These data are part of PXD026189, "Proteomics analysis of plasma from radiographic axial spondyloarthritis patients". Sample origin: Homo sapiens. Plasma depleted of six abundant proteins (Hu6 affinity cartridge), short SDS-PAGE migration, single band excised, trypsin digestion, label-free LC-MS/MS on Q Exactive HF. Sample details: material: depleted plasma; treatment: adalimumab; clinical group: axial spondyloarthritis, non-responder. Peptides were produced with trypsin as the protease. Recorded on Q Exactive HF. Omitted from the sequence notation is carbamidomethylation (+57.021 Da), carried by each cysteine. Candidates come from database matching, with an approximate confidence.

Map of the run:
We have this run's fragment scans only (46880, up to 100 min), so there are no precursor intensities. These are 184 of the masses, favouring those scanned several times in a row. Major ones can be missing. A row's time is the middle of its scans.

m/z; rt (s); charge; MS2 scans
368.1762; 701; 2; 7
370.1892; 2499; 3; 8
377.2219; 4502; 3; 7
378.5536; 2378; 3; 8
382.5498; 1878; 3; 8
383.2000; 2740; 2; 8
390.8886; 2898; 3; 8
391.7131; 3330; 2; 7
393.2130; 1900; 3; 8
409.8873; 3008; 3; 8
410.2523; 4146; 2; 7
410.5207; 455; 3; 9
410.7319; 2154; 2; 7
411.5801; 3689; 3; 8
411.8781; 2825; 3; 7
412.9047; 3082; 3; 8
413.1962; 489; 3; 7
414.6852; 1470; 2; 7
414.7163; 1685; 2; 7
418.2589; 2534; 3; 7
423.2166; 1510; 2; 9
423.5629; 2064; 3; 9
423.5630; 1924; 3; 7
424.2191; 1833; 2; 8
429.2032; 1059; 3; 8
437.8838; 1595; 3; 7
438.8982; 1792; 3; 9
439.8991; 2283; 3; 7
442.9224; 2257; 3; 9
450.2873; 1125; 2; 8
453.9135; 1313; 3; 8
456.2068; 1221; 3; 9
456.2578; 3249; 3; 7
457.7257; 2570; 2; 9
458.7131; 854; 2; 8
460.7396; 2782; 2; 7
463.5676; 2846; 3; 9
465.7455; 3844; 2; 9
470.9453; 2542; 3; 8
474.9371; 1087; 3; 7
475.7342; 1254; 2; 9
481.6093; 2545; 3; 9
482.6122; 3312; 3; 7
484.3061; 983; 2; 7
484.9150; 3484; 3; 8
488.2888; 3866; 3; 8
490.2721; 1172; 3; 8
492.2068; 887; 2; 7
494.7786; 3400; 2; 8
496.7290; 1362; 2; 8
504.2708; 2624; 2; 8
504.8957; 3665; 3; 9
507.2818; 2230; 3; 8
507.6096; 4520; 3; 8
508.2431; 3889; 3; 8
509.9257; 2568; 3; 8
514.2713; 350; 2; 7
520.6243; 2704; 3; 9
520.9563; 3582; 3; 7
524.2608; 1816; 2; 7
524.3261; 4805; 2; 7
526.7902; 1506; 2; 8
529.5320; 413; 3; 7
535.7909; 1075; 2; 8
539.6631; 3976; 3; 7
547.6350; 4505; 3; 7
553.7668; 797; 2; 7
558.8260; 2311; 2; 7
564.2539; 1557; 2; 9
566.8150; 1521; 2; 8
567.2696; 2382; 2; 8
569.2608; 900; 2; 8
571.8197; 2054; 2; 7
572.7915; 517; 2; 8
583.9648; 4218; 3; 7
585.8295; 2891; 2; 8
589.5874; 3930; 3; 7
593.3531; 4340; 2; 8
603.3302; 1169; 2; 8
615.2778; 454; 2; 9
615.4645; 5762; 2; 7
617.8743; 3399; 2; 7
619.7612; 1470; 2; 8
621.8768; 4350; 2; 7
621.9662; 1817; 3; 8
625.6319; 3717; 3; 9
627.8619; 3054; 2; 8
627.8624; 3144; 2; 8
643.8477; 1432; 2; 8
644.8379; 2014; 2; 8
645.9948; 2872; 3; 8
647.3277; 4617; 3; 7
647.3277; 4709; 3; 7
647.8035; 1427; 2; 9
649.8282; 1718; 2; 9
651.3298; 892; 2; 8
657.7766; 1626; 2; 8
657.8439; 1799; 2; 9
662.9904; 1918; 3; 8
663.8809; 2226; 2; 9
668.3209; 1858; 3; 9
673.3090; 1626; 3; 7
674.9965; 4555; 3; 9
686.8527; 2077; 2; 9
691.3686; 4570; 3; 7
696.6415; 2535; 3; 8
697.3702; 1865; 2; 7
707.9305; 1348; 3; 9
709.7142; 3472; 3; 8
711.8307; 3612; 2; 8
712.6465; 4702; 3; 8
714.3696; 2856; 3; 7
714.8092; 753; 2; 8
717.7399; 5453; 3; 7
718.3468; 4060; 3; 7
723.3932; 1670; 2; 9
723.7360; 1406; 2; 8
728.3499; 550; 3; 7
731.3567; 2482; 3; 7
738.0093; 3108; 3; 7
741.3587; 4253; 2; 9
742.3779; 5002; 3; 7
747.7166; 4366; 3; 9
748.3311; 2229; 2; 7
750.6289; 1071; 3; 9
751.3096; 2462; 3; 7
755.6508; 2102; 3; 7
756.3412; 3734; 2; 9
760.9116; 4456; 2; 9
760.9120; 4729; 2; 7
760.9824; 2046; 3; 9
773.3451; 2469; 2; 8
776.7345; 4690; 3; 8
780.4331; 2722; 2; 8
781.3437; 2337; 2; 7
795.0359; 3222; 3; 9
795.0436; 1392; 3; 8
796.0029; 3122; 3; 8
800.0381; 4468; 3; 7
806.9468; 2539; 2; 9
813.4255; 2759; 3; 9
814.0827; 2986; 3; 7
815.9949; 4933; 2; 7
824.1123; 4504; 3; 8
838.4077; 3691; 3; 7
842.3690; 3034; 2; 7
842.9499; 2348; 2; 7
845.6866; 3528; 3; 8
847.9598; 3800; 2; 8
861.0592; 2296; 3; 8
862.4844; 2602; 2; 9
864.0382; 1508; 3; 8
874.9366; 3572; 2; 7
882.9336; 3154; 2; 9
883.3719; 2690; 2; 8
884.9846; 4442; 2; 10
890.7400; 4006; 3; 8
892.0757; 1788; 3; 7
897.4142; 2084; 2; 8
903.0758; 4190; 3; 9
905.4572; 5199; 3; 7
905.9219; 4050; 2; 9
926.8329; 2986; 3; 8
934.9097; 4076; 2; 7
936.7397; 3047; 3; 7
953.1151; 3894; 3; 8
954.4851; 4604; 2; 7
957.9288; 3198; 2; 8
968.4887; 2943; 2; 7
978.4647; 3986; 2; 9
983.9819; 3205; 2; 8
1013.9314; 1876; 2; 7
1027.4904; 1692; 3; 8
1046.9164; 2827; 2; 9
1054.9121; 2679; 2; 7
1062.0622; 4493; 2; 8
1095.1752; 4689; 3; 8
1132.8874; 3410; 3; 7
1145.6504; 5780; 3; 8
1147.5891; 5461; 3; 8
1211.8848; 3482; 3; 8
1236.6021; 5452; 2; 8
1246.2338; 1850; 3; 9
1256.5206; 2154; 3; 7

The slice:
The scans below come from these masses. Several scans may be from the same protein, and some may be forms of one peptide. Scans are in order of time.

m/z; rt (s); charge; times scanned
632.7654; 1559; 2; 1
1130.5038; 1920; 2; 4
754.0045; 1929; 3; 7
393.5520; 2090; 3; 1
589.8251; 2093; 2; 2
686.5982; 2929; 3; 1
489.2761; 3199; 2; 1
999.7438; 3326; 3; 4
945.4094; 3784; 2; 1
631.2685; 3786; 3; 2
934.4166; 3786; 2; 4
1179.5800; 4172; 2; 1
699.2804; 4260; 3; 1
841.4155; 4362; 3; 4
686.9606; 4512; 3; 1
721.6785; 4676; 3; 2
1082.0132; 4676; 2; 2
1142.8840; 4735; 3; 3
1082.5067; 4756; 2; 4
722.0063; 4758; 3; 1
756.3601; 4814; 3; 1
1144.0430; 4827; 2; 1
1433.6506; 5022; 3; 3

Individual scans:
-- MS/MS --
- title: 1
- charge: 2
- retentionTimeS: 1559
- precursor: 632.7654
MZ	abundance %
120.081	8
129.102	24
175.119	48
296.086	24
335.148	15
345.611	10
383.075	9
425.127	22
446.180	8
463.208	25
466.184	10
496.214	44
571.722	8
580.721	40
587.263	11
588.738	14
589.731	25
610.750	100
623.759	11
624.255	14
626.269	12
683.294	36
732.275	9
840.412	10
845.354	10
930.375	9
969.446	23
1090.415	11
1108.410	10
Possible sequences:
1. TGDEITYQCR and a sodium ion in place of a proton (+21.982 Da), position not fixed by the fragments, probability 90%
Fragment assignments: 175.119 = y1, 335.148 = y2, 463.208 = y3, 626.269 = y4, 840.412 = y6, 969.446 = y7, 296.086 = b3, 425.127 = b4, 930.375 = b8, 1090.415 = b9, 446.180 = y3-NH3, 623.759 = precursor-H2O^2, 624.255 = precursor-NH3^2

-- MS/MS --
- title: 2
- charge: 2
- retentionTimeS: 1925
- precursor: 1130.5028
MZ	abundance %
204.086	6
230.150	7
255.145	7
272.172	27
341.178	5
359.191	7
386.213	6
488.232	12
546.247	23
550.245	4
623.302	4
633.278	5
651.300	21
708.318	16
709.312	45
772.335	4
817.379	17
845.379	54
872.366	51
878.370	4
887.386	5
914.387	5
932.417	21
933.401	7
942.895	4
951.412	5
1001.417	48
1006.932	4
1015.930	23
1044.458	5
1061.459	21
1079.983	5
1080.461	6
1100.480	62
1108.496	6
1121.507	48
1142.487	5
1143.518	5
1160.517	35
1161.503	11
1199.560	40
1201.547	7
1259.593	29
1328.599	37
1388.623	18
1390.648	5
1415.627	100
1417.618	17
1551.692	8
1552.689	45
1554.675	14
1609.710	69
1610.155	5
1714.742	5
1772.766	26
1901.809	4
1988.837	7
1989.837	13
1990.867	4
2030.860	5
Possible sequences:
1. TKEEYGHSEVVEYYCNPR, probability 99%
Fragment assignments: 272.172 = y2, 386.213 = y3, 546.247 = y4, 709.312 = y5, 872.366 = y6, 1001.417 = y7, 1100.480 = y8, 1199.560 = y9, 1328.599 = y10, 1415.627 = y11, 1552.689 = y12, 1609.710 = y13, 1772.766 = y14, 1901.809 = y15, 951.412 = y15^2, 2030.860 = y16, 1015.930 = y16^2, 1079.983 = y17^2, 230.150 = b2, 359.191 = b3, 488.232 = b4, 651.300 = b5, 708.318 = b6, 845.379 = b7, 932.417 = b8, 1061.459 = b9, 1160.517 = b10, 1259.593 = b11, 1388.623 = b12, 1551.692 = b13, 1714.742 = b14, 1988.837 = b16, 255.145 = y2-NH3, 878.370 = y14-NH3^2, 942.895 = y15-NH3^2, 1006.932 = y16-H2O^2, 341.178 = b3-H2O, 633.278 = b5-H2O, 914.387 = b8-H2O, 623.302 = a5, 1121.507 = precursor-H2O^2, 1989.837 = b16 13C

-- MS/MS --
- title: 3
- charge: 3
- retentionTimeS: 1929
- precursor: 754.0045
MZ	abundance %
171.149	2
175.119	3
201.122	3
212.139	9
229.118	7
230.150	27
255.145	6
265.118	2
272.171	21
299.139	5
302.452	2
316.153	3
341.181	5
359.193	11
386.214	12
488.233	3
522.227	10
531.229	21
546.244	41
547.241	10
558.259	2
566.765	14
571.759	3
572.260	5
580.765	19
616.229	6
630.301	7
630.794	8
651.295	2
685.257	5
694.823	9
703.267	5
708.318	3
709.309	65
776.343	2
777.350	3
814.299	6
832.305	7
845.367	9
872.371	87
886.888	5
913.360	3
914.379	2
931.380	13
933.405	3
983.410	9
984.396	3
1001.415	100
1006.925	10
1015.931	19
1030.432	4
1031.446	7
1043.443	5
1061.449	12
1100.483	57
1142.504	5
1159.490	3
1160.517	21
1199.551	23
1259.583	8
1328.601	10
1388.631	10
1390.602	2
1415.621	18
Same neutral mass as scan 2, in a different charge state and at about the same time. The peaks in common include that scan's y5, y6, y7, y8, y9, y10, y11 and y16^2.
Possible sequences:
1. TKEEYGHSEVVEYYCNPR, probability 99%
Fragment assignments: 175.119 = y1, 272.171 = y2, 386.214 = y3, 546.244 = y4, 709.309 = y5, 872.371 = y6, 1001.415 = y7, 1100.483 = y8, 1199.551 = y9, 1328.601 = y10, 1415.621 = y11, 886.888 = y14^2, 1015.931 = y16^2, 230.150 = b2, 359.193 = b3, 488.233 = b4, 651.295 = b5, 708.318 = b6, 1061.449 = b9, 531.229 = b9^2, 1160.517 = b10, 580.765 = b10^2, 1259.583 = b11, 630.301 = b11^2, 1388.631 = b12, 694.823 = b12^2, 776.343 = b13^2, 1043.443 = b17^2, 255.145 = y2-NH3, 983.410 = y7-H2O, 984.396 = y7-NH3, 1006.925 = y16-H2O^2, 212.139 = b2-H2O, 341.181 = b3-H2O, 522.227 = b9-H2O^2, 1142.504 = b10-H2O, 571.759 = b10-H2O^2, 201.122 = int EV-CO, 229.118 = int EV, 316.153 = int SEV

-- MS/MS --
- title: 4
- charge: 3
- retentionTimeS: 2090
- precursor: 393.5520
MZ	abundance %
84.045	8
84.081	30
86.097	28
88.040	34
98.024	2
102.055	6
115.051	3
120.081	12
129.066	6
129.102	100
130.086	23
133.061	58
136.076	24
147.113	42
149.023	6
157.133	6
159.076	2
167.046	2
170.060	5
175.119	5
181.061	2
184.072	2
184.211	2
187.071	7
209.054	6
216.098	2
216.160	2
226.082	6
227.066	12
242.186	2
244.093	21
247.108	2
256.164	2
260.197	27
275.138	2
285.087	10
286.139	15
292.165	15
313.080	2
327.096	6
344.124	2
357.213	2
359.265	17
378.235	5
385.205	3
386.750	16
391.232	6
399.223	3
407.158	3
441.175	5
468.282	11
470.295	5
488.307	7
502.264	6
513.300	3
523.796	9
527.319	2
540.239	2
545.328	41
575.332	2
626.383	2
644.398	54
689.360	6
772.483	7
Possible sequences:
1. DQYKVGEVLK, probability 99%
Fragment assignments: 147.113 = y1, 260.197 = y2, 359.265 = y3, 488.307 = y4, 545.328 = y5, 644.398 = y6, 386.750 = y7^2, 468.282 = y8^2, 244.093 = b2, 407.158 = b3, 129.102 = y1-H2O, 130.086 = y1-NH3, 242.186 = y2-H2O, 470.295 = y4-H2O, 527.319 = y5-H2O, 626.383 = y6-H2O, 378.235 = y7-NH3^2, 523.796 = y9-NH3^2, 226.082 = b2-H2O, 227.066 = b2-NH3, 88.040 = a1, 216.098 = a2, 159.076 = int GE-CO, 187.071 = int GE, 286.139 = int VGE, 292.165 = int YK, 391.232 = int YKV, 399.223 = int GEVL, 84.045 = immonium E-H2O, 84.081 = immonium K-NH3, 86.097 = immonium L/I, 102.055 = immonium E, 136.076 = immonium Y

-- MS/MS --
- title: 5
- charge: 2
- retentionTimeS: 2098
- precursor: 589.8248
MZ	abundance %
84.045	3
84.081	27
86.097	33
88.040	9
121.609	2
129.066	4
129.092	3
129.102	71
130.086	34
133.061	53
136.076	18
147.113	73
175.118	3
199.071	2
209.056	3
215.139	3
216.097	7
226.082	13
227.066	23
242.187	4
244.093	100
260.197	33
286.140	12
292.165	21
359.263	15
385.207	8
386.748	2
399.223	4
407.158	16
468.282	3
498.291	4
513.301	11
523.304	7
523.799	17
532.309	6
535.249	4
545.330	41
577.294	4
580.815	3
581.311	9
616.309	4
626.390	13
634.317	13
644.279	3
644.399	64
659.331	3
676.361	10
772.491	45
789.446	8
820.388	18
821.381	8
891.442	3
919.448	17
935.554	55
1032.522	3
Same neutral mass as scan 4, in a different charge state and at about the same time. The peaks in common include scan 4's b3, y1, y2, y3, y5, y6, y7^2 and y8^2.
Possible sequences:
1. DQYKVGEVLK, probability 99%
Fragment assignments: 147.113 = y1, 260.197 = y2, 359.263 = y3, 545.330 = y5, 644.399 = y6, 772.491 = y7, 386.748 = y7^2, 935.554 = y8, 468.282 = y8^2, 532.309 = y9^2, 244.093 = b2, 407.158 = b3, 535.249 = b4, 634.317 = b5, 820.388 = b7, 919.448 = b8, 1032.522 = b9, 129.102 = y1-H2O, 130.086 = y1-NH3, 242.187 = y2-H2O, 626.390 = y6-H2O, 523.304 = y9-H2O^2, 523.799 = y9-NH3^2, 226.082 = b2-H2O, 227.066 = b2-NH3, 616.309 = b5-H2O, 88.040 = a1, 216.097 = a2, 580.815 = precursor-H2O^2, 581.311 = precursor-NH3^2, 286.140 = int VGE, 292.165 = int YK, 385.207 = int VGEV, 399.223 = int GEVL, 84.045 = immonium E-H2O, 84.081 = immonium K-NH3, 86.097 = immonium L/I, 136.076 = immonium Y

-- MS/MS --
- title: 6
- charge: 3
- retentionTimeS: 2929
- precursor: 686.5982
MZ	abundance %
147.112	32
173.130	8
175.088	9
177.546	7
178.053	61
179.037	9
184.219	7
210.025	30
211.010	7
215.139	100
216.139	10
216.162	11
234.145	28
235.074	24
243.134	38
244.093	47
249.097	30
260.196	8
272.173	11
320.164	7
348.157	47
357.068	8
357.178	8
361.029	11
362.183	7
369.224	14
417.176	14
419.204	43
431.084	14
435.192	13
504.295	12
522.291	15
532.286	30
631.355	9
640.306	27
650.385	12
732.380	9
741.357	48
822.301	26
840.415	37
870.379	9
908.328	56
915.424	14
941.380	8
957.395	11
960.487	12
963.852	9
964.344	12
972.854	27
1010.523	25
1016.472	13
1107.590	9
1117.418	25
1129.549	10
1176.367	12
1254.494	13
Possible sequences:
1. IEGDEEMHCSDDGFW[Oxidation]SK, probability 70%
Fragment assignments: 147.112 = y1, 234.145 = y2, 640.306 = y5, 870.379 = y7, 957.395 = y8, 1117.418 = y9, 1254.494 = y10, 822.301 = y13^2, 908.328 = y15^2, 972.854 = y16^2, 243.134 = b2, 941.380 = b8, 963.852 = y16-H2O^2, 964.344 = y16-NH3^2, 215.139 = a2

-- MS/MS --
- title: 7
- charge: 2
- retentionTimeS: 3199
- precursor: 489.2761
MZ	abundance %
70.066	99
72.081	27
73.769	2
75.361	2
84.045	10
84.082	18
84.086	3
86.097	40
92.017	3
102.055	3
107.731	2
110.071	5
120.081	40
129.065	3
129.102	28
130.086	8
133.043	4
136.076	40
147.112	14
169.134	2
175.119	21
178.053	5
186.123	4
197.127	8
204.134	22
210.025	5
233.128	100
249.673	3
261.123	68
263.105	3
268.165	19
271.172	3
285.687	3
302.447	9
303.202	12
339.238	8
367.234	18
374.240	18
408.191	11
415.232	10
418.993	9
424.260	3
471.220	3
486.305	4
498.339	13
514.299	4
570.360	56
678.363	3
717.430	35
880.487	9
Possible sequences:
1. PYFPVAVGK, probability 99%
Fragment assignments: 147.112 = y1, 204.134 = y2, 303.202 = y3, 374.240 = y4, 570.360 = y6, 285.687 = y6^2, 717.430 = y7, 880.487 = y8, 261.123 = b2, 408.191 = b3, 129.102 = y1-H2O, 130.086 = y1-NH3, 186.123 = y2-H2O, 233.128 = a2, 169.134 = int PV-CO, 197.127 = int PV, 268.165 = int PVA, 367.234 = int PVAV, 415.232 = int FPVA, 70.066 = immonium P, 72.081 = immonium V, 84.082 = immonium K-NH3, 120.081 = immonium F, 136.076 = immonium Y

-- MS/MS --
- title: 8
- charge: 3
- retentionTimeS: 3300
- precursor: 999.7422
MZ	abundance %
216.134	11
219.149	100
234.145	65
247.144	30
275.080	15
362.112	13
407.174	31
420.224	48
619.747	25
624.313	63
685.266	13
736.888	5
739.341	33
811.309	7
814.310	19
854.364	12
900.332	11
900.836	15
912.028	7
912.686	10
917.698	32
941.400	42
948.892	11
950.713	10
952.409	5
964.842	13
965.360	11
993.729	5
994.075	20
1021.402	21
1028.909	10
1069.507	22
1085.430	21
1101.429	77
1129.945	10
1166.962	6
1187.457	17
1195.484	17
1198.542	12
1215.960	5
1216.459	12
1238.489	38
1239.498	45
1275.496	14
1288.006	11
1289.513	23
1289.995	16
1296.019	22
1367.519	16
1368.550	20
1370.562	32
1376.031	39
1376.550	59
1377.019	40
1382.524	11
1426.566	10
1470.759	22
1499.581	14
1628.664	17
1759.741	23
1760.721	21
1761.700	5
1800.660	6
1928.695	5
Possible sequences:
1. FVCNSGYKIEGDEEMHCSDDGFWSK, probability 99%
Fragment assignments: 234.145 = y2, 420.224 = y3, 624.313 = y5, 739.341 = y6, 854.364 = y7, 941.400 = y8, 1101.429 = y9, 1238.489 = y10, 619.747 = y10^2, 685.266 = y11^2, 814.310 = y13^2, 900.332 = y15^2, 1928.695 = y16, 964.842 = y16^2, 1021.402 = y17^2, 1085.430 = y18^2, 1166.962 = y19^2, 1195.484 = y20^2, 1296.019 = y22^2, 1376.031 = y23^2, 917.698 = y23^3, 950.713 = y24^3, 247.144 = b2, 407.174 = b3, 1069.507 = b9, 1198.542 = b10, 1628.664 = b14, 1759.741 = b15, 948.892 = b16^2, 1028.909 = b17^2, 1129.945 = b19^2, 1187.457 = b20^2, 1215.960 = b21^2, 1289.513 = b22^2, 1382.524 = b23^2, 216.134 = y2-H2O, 1367.519 = y23-NH3^2, 811.309 = b7-NH3, 219.149 = a2, 993.729 = precursor-H2O^3, 994.075 = precursor-NH3^3, 275.080 = int CN, 362.112 = int CNS, 900.836 = y15^2 13C, 1216.459 = b21^2 13C, 1239.498 = y10 13C

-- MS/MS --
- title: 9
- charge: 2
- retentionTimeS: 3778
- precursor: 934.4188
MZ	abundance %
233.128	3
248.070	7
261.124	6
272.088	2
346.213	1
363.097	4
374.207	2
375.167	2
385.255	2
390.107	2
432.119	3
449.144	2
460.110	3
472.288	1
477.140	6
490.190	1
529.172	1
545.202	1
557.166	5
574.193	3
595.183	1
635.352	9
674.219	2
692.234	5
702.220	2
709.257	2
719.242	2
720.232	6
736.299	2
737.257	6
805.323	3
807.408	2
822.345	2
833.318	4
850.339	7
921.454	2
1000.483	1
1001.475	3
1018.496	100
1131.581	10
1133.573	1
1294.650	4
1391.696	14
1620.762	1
Possible sequences:
1. SCDNPYIPNGDYSPLR, probability 99%
Fragment assignments: 385.255 = y3, 472.288 = y4, 635.352 = y5, 807.408 = y7, 1018.496 = y9, 1131.581 = y10, 1294.650 = y11, 1391.696 = y12, 1620.762 = y14, 248.070 = b2, 363.097 = b3, 477.140 = b4, 574.193 = b5, 737.257 = b6, 850.339 = b7, 1000.483 = y9-H2O, 1001.475 = y9-NH3, 460.110 = b4-NH3, 557.166 = b5-NH3, 719.242 = b6-H2O, 720.232 = b6-NH3, 833.318 = b7-NH3, 449.144 = a4, 709.257 = a6, 822.345 = a7, 233.128 = int PY-CO, 261.124 = int PY, 374.207 = int PYI, 375.167 = int NPY, 390.107 = int CDN, 490.190 = int DNPY

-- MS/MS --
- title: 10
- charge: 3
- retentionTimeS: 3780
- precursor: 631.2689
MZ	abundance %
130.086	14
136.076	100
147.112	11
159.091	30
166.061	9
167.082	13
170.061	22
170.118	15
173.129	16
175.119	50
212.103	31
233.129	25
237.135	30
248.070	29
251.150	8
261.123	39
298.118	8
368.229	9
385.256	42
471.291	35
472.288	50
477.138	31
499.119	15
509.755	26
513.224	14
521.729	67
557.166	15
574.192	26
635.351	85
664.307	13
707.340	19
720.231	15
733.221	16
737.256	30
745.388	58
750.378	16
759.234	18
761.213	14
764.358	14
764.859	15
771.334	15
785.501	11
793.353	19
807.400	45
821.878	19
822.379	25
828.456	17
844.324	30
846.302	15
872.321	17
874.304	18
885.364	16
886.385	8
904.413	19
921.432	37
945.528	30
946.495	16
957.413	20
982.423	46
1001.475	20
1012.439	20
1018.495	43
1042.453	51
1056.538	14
Possible sequences: none found

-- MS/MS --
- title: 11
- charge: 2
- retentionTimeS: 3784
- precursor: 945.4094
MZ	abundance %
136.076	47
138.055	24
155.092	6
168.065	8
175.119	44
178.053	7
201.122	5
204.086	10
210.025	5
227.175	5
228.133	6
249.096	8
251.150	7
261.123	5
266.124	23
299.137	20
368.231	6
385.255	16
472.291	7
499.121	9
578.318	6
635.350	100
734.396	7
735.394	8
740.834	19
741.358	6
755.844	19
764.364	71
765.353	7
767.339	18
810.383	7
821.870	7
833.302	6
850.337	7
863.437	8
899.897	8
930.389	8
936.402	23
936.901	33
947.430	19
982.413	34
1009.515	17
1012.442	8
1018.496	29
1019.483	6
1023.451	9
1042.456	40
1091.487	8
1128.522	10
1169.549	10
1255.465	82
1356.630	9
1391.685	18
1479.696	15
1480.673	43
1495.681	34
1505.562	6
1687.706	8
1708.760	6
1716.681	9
Possible sequences:
1. SCDNPYIPNGDYSPLR with a sodium ion in place of a proton (+21.982 Da) (unlocalised), probability 40%
Fragment assignments: 175.119 = y1, 385.255 = y3, 472.291 = y4, 635.350 = y5, 1018.496 = y9, 1391.685 = y12, 821.870 = y14^2, 499.121 = b4, 1255.465 = b11, 1505.562 = b13, 368.231 = y3-NH3, 936.402 = precursor-H2O^2, 936.901 = precursor-NH3^2, 261.123 = int PY, 136.076 = immonium Y

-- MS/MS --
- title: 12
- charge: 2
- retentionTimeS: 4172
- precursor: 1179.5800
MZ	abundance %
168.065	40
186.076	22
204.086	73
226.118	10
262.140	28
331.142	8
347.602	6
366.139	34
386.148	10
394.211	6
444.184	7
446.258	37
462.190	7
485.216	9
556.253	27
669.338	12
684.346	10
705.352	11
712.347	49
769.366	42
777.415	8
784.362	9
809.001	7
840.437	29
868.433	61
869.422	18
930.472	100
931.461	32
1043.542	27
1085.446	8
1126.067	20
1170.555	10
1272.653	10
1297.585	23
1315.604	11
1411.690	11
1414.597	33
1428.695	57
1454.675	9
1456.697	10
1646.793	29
Possible sequences:
1. SITCIHGVW[Dioxidation]TQLPQCVAIDK, probability 40%
Fragment assignments: 262.140 = y2, 446.258 = y4, 705.352 = y6, 930.472 = y8, 1043.542 = y9, 1272.653 = y11, 1646.793 = y14, 712.347 = b6, 769.366 = b7, 868.433 = b8, 1315.604 = b11, 1428.695 = b12, 444.184 = b4-H2O, 1297.585 = b11-H2O, 1411.690 = b12-NH3, 684.346 = a6, 840.437 = a8, 1170.555 = precursor-H2O^2, 226.118 = int PQ, 331.142 = int CVA, 386.148 = int PQC, 485.216 = int PQCV, 556.253 = int PQCVA, 669.338 = int PQCVAI

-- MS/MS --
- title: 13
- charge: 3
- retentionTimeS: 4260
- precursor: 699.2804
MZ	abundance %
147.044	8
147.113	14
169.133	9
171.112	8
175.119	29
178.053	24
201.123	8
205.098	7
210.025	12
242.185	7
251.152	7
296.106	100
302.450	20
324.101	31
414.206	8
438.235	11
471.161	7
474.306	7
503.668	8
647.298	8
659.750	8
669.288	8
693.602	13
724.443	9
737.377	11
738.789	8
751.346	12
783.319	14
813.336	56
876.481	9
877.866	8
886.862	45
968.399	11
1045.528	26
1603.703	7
Possible sequences:
1. CYFPYLENGYNQNYGR and a calcium ion in place of two protons (+37.947 Da), position not fixed by the fragments, probability 40%
Fragment assignments: 175.119 = y1, 751.346 = y6, 813.336 = y13^2, 886.862 = y14^2, 968.399 = y15^2, 324.101 = b2, 877.866 = y14-H2O^2, 296.106 = a2, 693.602 = precursor-NH3^3

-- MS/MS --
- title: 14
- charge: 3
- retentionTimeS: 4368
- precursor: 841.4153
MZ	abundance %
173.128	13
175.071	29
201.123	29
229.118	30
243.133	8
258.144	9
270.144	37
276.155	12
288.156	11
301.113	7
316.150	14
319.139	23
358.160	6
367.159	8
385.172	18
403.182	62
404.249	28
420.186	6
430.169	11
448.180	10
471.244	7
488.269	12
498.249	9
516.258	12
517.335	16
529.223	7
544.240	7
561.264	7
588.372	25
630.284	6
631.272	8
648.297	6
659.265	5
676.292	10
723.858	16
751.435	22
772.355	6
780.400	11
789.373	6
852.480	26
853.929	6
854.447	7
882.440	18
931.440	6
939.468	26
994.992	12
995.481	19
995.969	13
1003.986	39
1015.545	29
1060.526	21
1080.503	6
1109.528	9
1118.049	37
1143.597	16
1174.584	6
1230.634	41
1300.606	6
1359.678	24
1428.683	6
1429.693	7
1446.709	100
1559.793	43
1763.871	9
Possible sequences:
1. SSIDIENGFISESQYTYALKEK, probability 99%
Fragment assignments: 276.155 = y2, 404.249 = y3, 517.335 = y4, 588.372 = y5, 751.435 = y6, 852.480 = y7, 1015.545 = y8, 1143.597 = y9, 1230.634 = y10, 1359.678 = y11, 1446.709 = y12, 723.858 = y12^2, 1559.793 = y13, 780.400 = y13^2, 853.929 = y14^2, 1763.871 = y15, 882.440 = y15^2, 939.468 = y16^2, 1003.986 = y17^2, 1060.526 = y18^2, 1118.049 = y19^2, 1174.584 = y20^2, 175.071 = b2, 288.156 = b3, 403.182 = b4, 258.144 = y2-H2O, 1429.693 = y12-NH3, 994.992 = y17-H2O^2, 995.481 = y17-NH3^2, 1109.528 = y19-NH3^2, 270.144 = b3-H2O, 385.172 = b4-H2O, 498.249 = b5-H2O, 173.128 = int SI-CO, 201.123 = int SI, 229.118 = int ID, 243.133 = int IE, 301.113 = int ENG, 316.150 = int SID, 319.139 = int NGF, 358.160 = int DIE, 448.180 = int ENGF, 471.244 = int IDIE

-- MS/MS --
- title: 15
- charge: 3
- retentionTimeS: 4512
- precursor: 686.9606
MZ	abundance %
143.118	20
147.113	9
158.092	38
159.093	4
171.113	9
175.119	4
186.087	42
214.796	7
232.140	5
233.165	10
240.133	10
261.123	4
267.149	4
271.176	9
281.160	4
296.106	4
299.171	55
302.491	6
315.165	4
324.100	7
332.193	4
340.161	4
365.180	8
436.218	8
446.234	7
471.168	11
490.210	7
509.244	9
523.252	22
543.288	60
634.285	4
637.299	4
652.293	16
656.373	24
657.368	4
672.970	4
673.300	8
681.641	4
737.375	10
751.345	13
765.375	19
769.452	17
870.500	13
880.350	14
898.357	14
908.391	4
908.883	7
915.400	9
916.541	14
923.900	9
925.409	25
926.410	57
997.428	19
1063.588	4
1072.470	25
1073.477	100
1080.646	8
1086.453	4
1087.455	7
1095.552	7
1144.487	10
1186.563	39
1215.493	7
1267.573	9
Possible sequences:
1. CYFPYLEN[Deamidated]GYNQNYGR, probability 60%
2. CYFPYLENGYN[Deamidated]QNYGR, probability 5%
Fragment assignments, taking the likeliest candidate: 175.119 = y1, 232.140 = y2, 509.244 = y4, 637.299 = y5, 751.345 = y6, 1086.453 = y9, 1215.493 = y10, 324.100 = b2, 471.168 = b3, 158.092 = y1-NH3, 296.106 = a2

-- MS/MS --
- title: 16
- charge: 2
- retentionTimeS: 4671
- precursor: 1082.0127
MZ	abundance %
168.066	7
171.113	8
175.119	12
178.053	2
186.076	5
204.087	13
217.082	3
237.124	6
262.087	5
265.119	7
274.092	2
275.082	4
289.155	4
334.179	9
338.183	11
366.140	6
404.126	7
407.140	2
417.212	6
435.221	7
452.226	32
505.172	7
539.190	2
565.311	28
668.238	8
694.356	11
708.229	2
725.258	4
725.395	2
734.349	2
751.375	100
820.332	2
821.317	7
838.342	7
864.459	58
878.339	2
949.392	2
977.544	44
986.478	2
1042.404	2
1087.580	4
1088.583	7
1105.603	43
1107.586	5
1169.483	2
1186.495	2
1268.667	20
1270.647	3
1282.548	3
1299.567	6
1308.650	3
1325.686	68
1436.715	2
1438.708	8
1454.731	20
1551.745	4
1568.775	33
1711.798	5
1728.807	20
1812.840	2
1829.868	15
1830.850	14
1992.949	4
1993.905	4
Possible sequences:
1. AVYTCNEGYQLLGEINYR, probability 99%
Fragment assignments: 175.119 = y1, 338.183 = y2, 452.226 = y3, 565.311 = y4, 694.356 = y5, 751.375 = y6, 864.459 = y7, 977.544 = y8, 1105.603 = y9, 1268.667 = y10, 1325.686 = y11, 1454.731 = y12, 1568.775 = y13, 1728.807 = y14, 1829.868 = y15, 171.113 = b2, 334.179 = b3, 435.221 = b4, 838.342 = b7, 1186.495 = b10, 1299.567 = b11, 1711.798 = b15, 734.349 = y6-NH3, 1088.583 = y9-NH3, 1308.650 = y11-NH3, 1436.715 = y12-H2O, 1551.745 = y13-NH3, 1812.840 = y15-NH3, 417.212 = b4-H2O, 820.332 = b7-H2O, 821.317 = b7-NH3, 878.339 = b8-NH3, 1282.548 = b11-NH3, 237.124 = int YT-CO, 262.087 = int TC, 265.119 = int YT, 275.082 = int CN, 404.126 = int CNE, 505.172 = int TCNE, 539.190 = int YTCN

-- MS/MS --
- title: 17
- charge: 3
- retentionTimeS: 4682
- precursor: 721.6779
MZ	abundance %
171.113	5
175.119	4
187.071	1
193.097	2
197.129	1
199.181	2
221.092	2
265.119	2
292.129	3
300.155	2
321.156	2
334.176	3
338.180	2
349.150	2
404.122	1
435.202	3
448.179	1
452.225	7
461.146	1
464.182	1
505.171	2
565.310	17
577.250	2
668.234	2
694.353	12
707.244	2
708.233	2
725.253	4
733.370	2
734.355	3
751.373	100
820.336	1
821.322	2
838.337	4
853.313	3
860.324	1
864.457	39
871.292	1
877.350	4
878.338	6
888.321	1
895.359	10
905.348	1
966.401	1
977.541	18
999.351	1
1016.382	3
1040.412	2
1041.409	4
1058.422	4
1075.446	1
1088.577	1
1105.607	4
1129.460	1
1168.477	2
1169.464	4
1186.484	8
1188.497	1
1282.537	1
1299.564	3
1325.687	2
Same neutral mass as scan 16, at another charge and at about the same time. Shared peaks include scan 16's y3, y4, y5, y6, y7, y8, y9 and y11.
Possible sequences:
1. AVYTCNEGYQLLGEINYR, probability 99%
Fragment assignments: 175.119 = y1, 338.180 = y2, 452.225 = y3, 565.310 = y4, 694.353 = y5, 751.373 = y6, 864.457 = y7, 977.541 = y8, 1105.607 = y9, 1325.687 = y11, 171.113 = b2, 334.176 = b3, 838.337 = b7, 895.359 = b8, 1058.422 = b9, 1186.484 = b10, 1299.564 = b11, 321.156 = y2-NH3, 435.202 = y3-NH3, 1088.577 = y9-NH3, 820.336 = b7-H2O, 877.350 = b8-H2O, 878.338 = b8-NH3, 1040.412 = b9-H2O, 1168.477 = b10-H2O, 1169.464 = b10-NH3, 1282.537 = b11-NH3, 187.071 = int EG, 193.097 = int GY-CO, 221.092 = int GY, 265.119 = int YT, 292.129 = int YQ, 300.155 = int LGE, 349.150 = int GYQ, 404.122 = int CNE, 461.146 = int CNEG, 505.171 = int TCNE

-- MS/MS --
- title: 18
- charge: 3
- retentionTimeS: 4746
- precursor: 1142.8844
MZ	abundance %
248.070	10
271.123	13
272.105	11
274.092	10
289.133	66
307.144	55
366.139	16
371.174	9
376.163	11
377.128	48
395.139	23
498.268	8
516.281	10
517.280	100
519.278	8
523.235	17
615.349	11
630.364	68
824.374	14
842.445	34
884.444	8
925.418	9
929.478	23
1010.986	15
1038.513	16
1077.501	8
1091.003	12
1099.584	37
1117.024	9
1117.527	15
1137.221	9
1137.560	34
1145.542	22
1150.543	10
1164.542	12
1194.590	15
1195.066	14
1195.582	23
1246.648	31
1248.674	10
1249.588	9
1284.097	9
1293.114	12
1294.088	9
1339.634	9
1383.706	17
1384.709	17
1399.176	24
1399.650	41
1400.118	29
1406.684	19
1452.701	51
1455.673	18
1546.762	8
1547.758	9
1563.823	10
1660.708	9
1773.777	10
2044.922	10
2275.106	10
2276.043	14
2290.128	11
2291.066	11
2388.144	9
Possible sequences:
1. FSCKPGFTIVGPN[Deamidated]SVQCYHFGLSPDLPICK, probability 98%
Fragment assignments: 307.144 = y2, 517.280 = y4, 630.364 = y5, 842.445 = y7, 929.478 = y8, 1099.584 = y10, 1246.648 = y11, 1383.706 = y12, 1546.762 = y13, 1010.986 = y17^2, 1117.024 = y19^2, 1145.542 = y20^2, 1195.066 = y21^2, 1452.701 = y26^2, 395.139 = b3, 523.235 = b4, 824.374 = b7, 925.418 = b8, 1038.513 = b9, 1137.560 = b10, 1194.590 = b11, 1406.684 = b13, 1091.003 = b19^2, 1164.542 = b20^2, 1249.588 = b22^2, 1293.114 = b23^2, 1455.673 = b26^2, 289.133 = y2-H2O, 377.128 = b3-H2O, 1284.097 = b23-H2O^2, 1137.221 = precursor-NH3^3, 248.070 = int SC, 371.174 = int PIC, 376.163 = int SCK, 516.281 = int PGFTI, 615.349 = int PGFTIV, 1117.527 = y19^2 13C, 1384.709 = y12 13C, 1547.758 = y13 13C

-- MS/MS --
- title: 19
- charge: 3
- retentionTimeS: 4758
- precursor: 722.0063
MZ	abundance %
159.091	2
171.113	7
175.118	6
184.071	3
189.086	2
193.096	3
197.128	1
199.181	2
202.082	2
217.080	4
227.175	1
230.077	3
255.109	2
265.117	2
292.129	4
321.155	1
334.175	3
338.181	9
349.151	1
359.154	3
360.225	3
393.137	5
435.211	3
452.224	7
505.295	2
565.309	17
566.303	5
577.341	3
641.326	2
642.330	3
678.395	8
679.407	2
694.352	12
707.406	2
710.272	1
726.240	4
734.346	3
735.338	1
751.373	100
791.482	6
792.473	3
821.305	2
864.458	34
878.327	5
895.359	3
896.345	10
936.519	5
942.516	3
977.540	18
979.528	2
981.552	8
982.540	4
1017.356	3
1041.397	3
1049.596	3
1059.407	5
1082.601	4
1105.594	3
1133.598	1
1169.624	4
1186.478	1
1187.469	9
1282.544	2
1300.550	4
Against scan 17, the neutral mass is about 0.99 Da heavier. Shared peaks include that scan's y2, y3, y4, y5, y6, y7, y8 and y9. Moved by the same mass: that scan's b8 to 896.345, b9 to 1059.407, b10 to 1187.469, b11 to 1300.550.
Possible sequences:
1. AVYTCN[Deamidated]EGYQLLGEINYR, probability 95%
Fragment assignments: 175.118 = y1, 338.181 = y2, 452.224 = y3, 565.309 = y4, 694.352 = y5, 751.373 = y6, 864.458 = y7, 977.540 = y8, 1105.594 = y9, 171.113 = b2, 334.175 = b3, 896.345 = b8, 1059.407 = b9, 1187.469 = b10, 1300.550 = b11, 321.155 = y2-NH3, 734.346 = y6-NH3, 821.305 = b7-H2O, 878.327 = b8-H2O, 1041.397 = b9-H2O, 1282.544 = b11-H2O, 199.181 = int LL-CO, 227.175 = int LL, 265.117 = int YT, 292.129 = int YQ, 349.151 = int GYQ

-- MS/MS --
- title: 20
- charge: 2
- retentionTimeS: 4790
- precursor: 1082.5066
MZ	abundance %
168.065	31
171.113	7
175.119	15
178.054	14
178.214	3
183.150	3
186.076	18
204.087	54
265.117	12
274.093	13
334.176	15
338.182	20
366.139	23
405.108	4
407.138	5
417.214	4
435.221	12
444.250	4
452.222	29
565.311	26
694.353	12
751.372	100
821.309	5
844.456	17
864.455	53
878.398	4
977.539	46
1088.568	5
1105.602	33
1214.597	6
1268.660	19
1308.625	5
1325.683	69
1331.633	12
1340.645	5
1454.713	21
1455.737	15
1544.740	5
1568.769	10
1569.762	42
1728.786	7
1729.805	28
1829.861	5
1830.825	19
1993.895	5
Same neutral mass as scan 19, at another charge. Recurring here: that scan's y2, y3, y4, y5, y6, y7, y8 and y9.
Possible sequences:
1. AVYTCN[Deamidated]EGYQLLGEINYR, probability 98%
Fragment assignments: 175.119 = y1, 338.182 = y2, 452.222 = y3, 565.311 = y4, 694.353 = y5, 751.372 = y6, 864.455 = y7, 977.539 = y8, 1105.602 = y9, 1268.660 = y10, 1325.683 = y11, 1454.713 = y12, 1569.762 = y13, 1729.805 = y14, 1830.825 = y15, 1993.895 = y16, 171.113 = b2, 334.176 = b3, 435.221 = b4, 1088.568 = y9-NH3, 417.214 = b4-H2O, 821.309 = b7-H2O, 265.117 = int YT, 405.108 = int CN[Deamidated]E

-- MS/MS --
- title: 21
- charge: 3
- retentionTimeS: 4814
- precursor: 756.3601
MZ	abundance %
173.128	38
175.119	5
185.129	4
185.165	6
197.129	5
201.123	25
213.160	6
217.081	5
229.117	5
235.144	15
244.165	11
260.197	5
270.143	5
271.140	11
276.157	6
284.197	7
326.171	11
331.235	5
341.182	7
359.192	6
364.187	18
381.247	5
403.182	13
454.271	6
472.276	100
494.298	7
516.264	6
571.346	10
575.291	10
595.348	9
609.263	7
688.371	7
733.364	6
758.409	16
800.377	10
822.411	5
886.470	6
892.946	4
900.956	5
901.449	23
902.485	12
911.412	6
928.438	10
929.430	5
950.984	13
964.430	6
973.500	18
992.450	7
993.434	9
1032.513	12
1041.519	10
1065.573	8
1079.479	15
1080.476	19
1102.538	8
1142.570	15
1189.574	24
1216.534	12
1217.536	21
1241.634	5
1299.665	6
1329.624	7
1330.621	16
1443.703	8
Possible sequences:
1. SSIDIEN[Deamidated]GFISESQYTYALK with an M+1 precursor, probability 90%
Fragment assignments: 260.197 = y2, 331.235 = y3, 494.298 = y4, 595.348 = y5, 758.409 = y6, 886.470 = y7, 973.500 = y8, 1102.538 = y9, 1189.574 = y10, 403.182 = b4, 516.264 = b5, 964.430 = b9, 270.143 = b3-H2O

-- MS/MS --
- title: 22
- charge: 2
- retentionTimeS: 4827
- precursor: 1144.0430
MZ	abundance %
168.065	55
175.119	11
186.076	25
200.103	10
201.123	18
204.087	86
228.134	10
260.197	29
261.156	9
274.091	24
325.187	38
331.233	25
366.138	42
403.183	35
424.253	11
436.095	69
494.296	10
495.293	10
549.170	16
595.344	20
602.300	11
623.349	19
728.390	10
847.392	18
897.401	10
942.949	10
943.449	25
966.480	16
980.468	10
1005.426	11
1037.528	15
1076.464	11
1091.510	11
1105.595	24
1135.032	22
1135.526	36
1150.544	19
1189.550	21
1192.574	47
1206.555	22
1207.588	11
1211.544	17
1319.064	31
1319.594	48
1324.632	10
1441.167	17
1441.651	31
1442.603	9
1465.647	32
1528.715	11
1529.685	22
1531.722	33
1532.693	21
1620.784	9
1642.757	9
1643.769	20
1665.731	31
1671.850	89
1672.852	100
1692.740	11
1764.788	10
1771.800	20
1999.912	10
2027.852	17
Against scan 14, the neutral mass is about 235.15 Da lighter. The peaks in common include that scan's b4. Moved by the same mass, divided by the ion's charge: that scan's y12 to 1211.544 (y10 here), y13 to 1324.632 (y11 here), y15 to 1528.715 (y13 here), y18^2 to 942.949 (y16^2 here).
Possible sequences:
1. SSIDIENGFISESQYTYALK, carrying a sodium ion in place of a proton (+21.982 Da) at an undetermined site, probability 90%
Fragment assignments: 260.197 = y2, 331.233 = y3, 494.296 = y4, 595.344 = y5, 1211.544 = y10, 1324.632 = y11, 1528.715 = y13, 1642.757 = y14, 1771.800 = y15, 942.949 = y16^2, 1999.912 = y17, 403.183 = b4, 1529.685 = b14, 1692.740 = b15, 2027.852 = b18, 1091.510 = y19-H2O^2, 1135.032 = precursor-H2O^2, 1135.526 = precursor-NH3^2

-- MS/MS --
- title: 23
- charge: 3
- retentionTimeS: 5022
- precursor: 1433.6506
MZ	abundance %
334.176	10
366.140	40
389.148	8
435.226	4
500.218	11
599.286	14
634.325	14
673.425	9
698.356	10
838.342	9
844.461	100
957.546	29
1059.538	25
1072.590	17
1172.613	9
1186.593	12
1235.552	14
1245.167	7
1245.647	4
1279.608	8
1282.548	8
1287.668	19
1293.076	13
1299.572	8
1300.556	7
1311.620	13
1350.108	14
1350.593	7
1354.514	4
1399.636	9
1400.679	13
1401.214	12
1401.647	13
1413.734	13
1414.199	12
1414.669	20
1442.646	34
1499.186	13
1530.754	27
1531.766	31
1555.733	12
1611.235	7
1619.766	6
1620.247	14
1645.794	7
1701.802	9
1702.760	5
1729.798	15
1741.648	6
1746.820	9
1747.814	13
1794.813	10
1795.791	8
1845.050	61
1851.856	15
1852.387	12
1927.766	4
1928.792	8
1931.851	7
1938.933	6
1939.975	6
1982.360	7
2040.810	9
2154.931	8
Possible sequences: not identified

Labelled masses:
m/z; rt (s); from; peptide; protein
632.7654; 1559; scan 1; TGDEITYQCR with a sodium ion in place of a proton (+21.982 Da); the site is not settled; CFH
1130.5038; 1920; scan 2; TKEEYGHSEVVEYYCNPR; CFH
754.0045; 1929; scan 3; TKEEYGHSEVVEYYCNPR; CFH
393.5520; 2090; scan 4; DQYKVGEVLK; CFH
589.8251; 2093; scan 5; DQYKVGEVLK; CFH
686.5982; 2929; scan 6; IEGDEEMHCSDDGFW[Oxidation]SK (uncertain); CFH, if the peptide is right
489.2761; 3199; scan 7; PYFPVAVGK; CFH (or a close relative)
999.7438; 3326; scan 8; FVCNSGYKIEGDEEMHCSDDGFWSK; CFH
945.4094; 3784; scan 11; SCDNPYIPNGDYSPLR with a sodium ion in place of a proton (+21.982 Da); the site is not settled (only a guess); CFH, if the peptide is right
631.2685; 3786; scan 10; unknown; -
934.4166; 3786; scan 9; SCDNPYIPNGDYSPLR; CFH
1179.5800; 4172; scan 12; SITCIHGVW[Dioxidation]TQLPQCVAIDK (only a guess); CFH, if the peptide is right
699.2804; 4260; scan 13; CYFPYLENGYNQNYGR with a calcium ion in place of two protons (+37.947 Da) (unlocalised) (only a guess); CFH (or a close relative), if the peptide is right
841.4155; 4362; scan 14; SSIDIENGFISESQYTYALKEK; CFH
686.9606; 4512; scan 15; CYFPYLEN[Deamidated]GYNQNYGR (uncertain); CFH (or a close relative), if the peptide is right
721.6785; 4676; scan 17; AVYTCNEGYQLLGEINYR; CFH
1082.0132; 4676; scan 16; AVYTCNEGYQLLGEINYR; CFH
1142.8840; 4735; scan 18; FSCKPGFTIVGPN[Deamidated]SVQCYHFGLSPDLPICK; CFH
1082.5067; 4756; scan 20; AVYTCN[Deamidated]EGYQLLGEINYR; CFH
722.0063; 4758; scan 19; AVYTCN[Deamidated]EGYQLLGEINYR; CFH
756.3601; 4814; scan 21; SSIDIEN[Deamidated]GFISESQYTYALK with an M+1 precursor; CFH
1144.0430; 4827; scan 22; SSIDIENGFISESQYTYALK with a sodium ion in place of a proton (+21.982 Da) (unlocalised); CFH
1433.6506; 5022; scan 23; unknown; -

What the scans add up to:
- Scans 1, 2, 3, 4, 5, 7, 8, 9, 14, 16, 17, 18, 19, 20, 21 and 22: 10 peptides of Complement factor H (CFH, P08603). These scans cover residues 110-127, 176-200, 266-281, 286-295, 343-351, 451-472, 585-624 and 645-662 of its 1231 residues. 1 of the peptides could also come from a close relative. Scans 6, 11, 12, 13 and 15 may belong here too.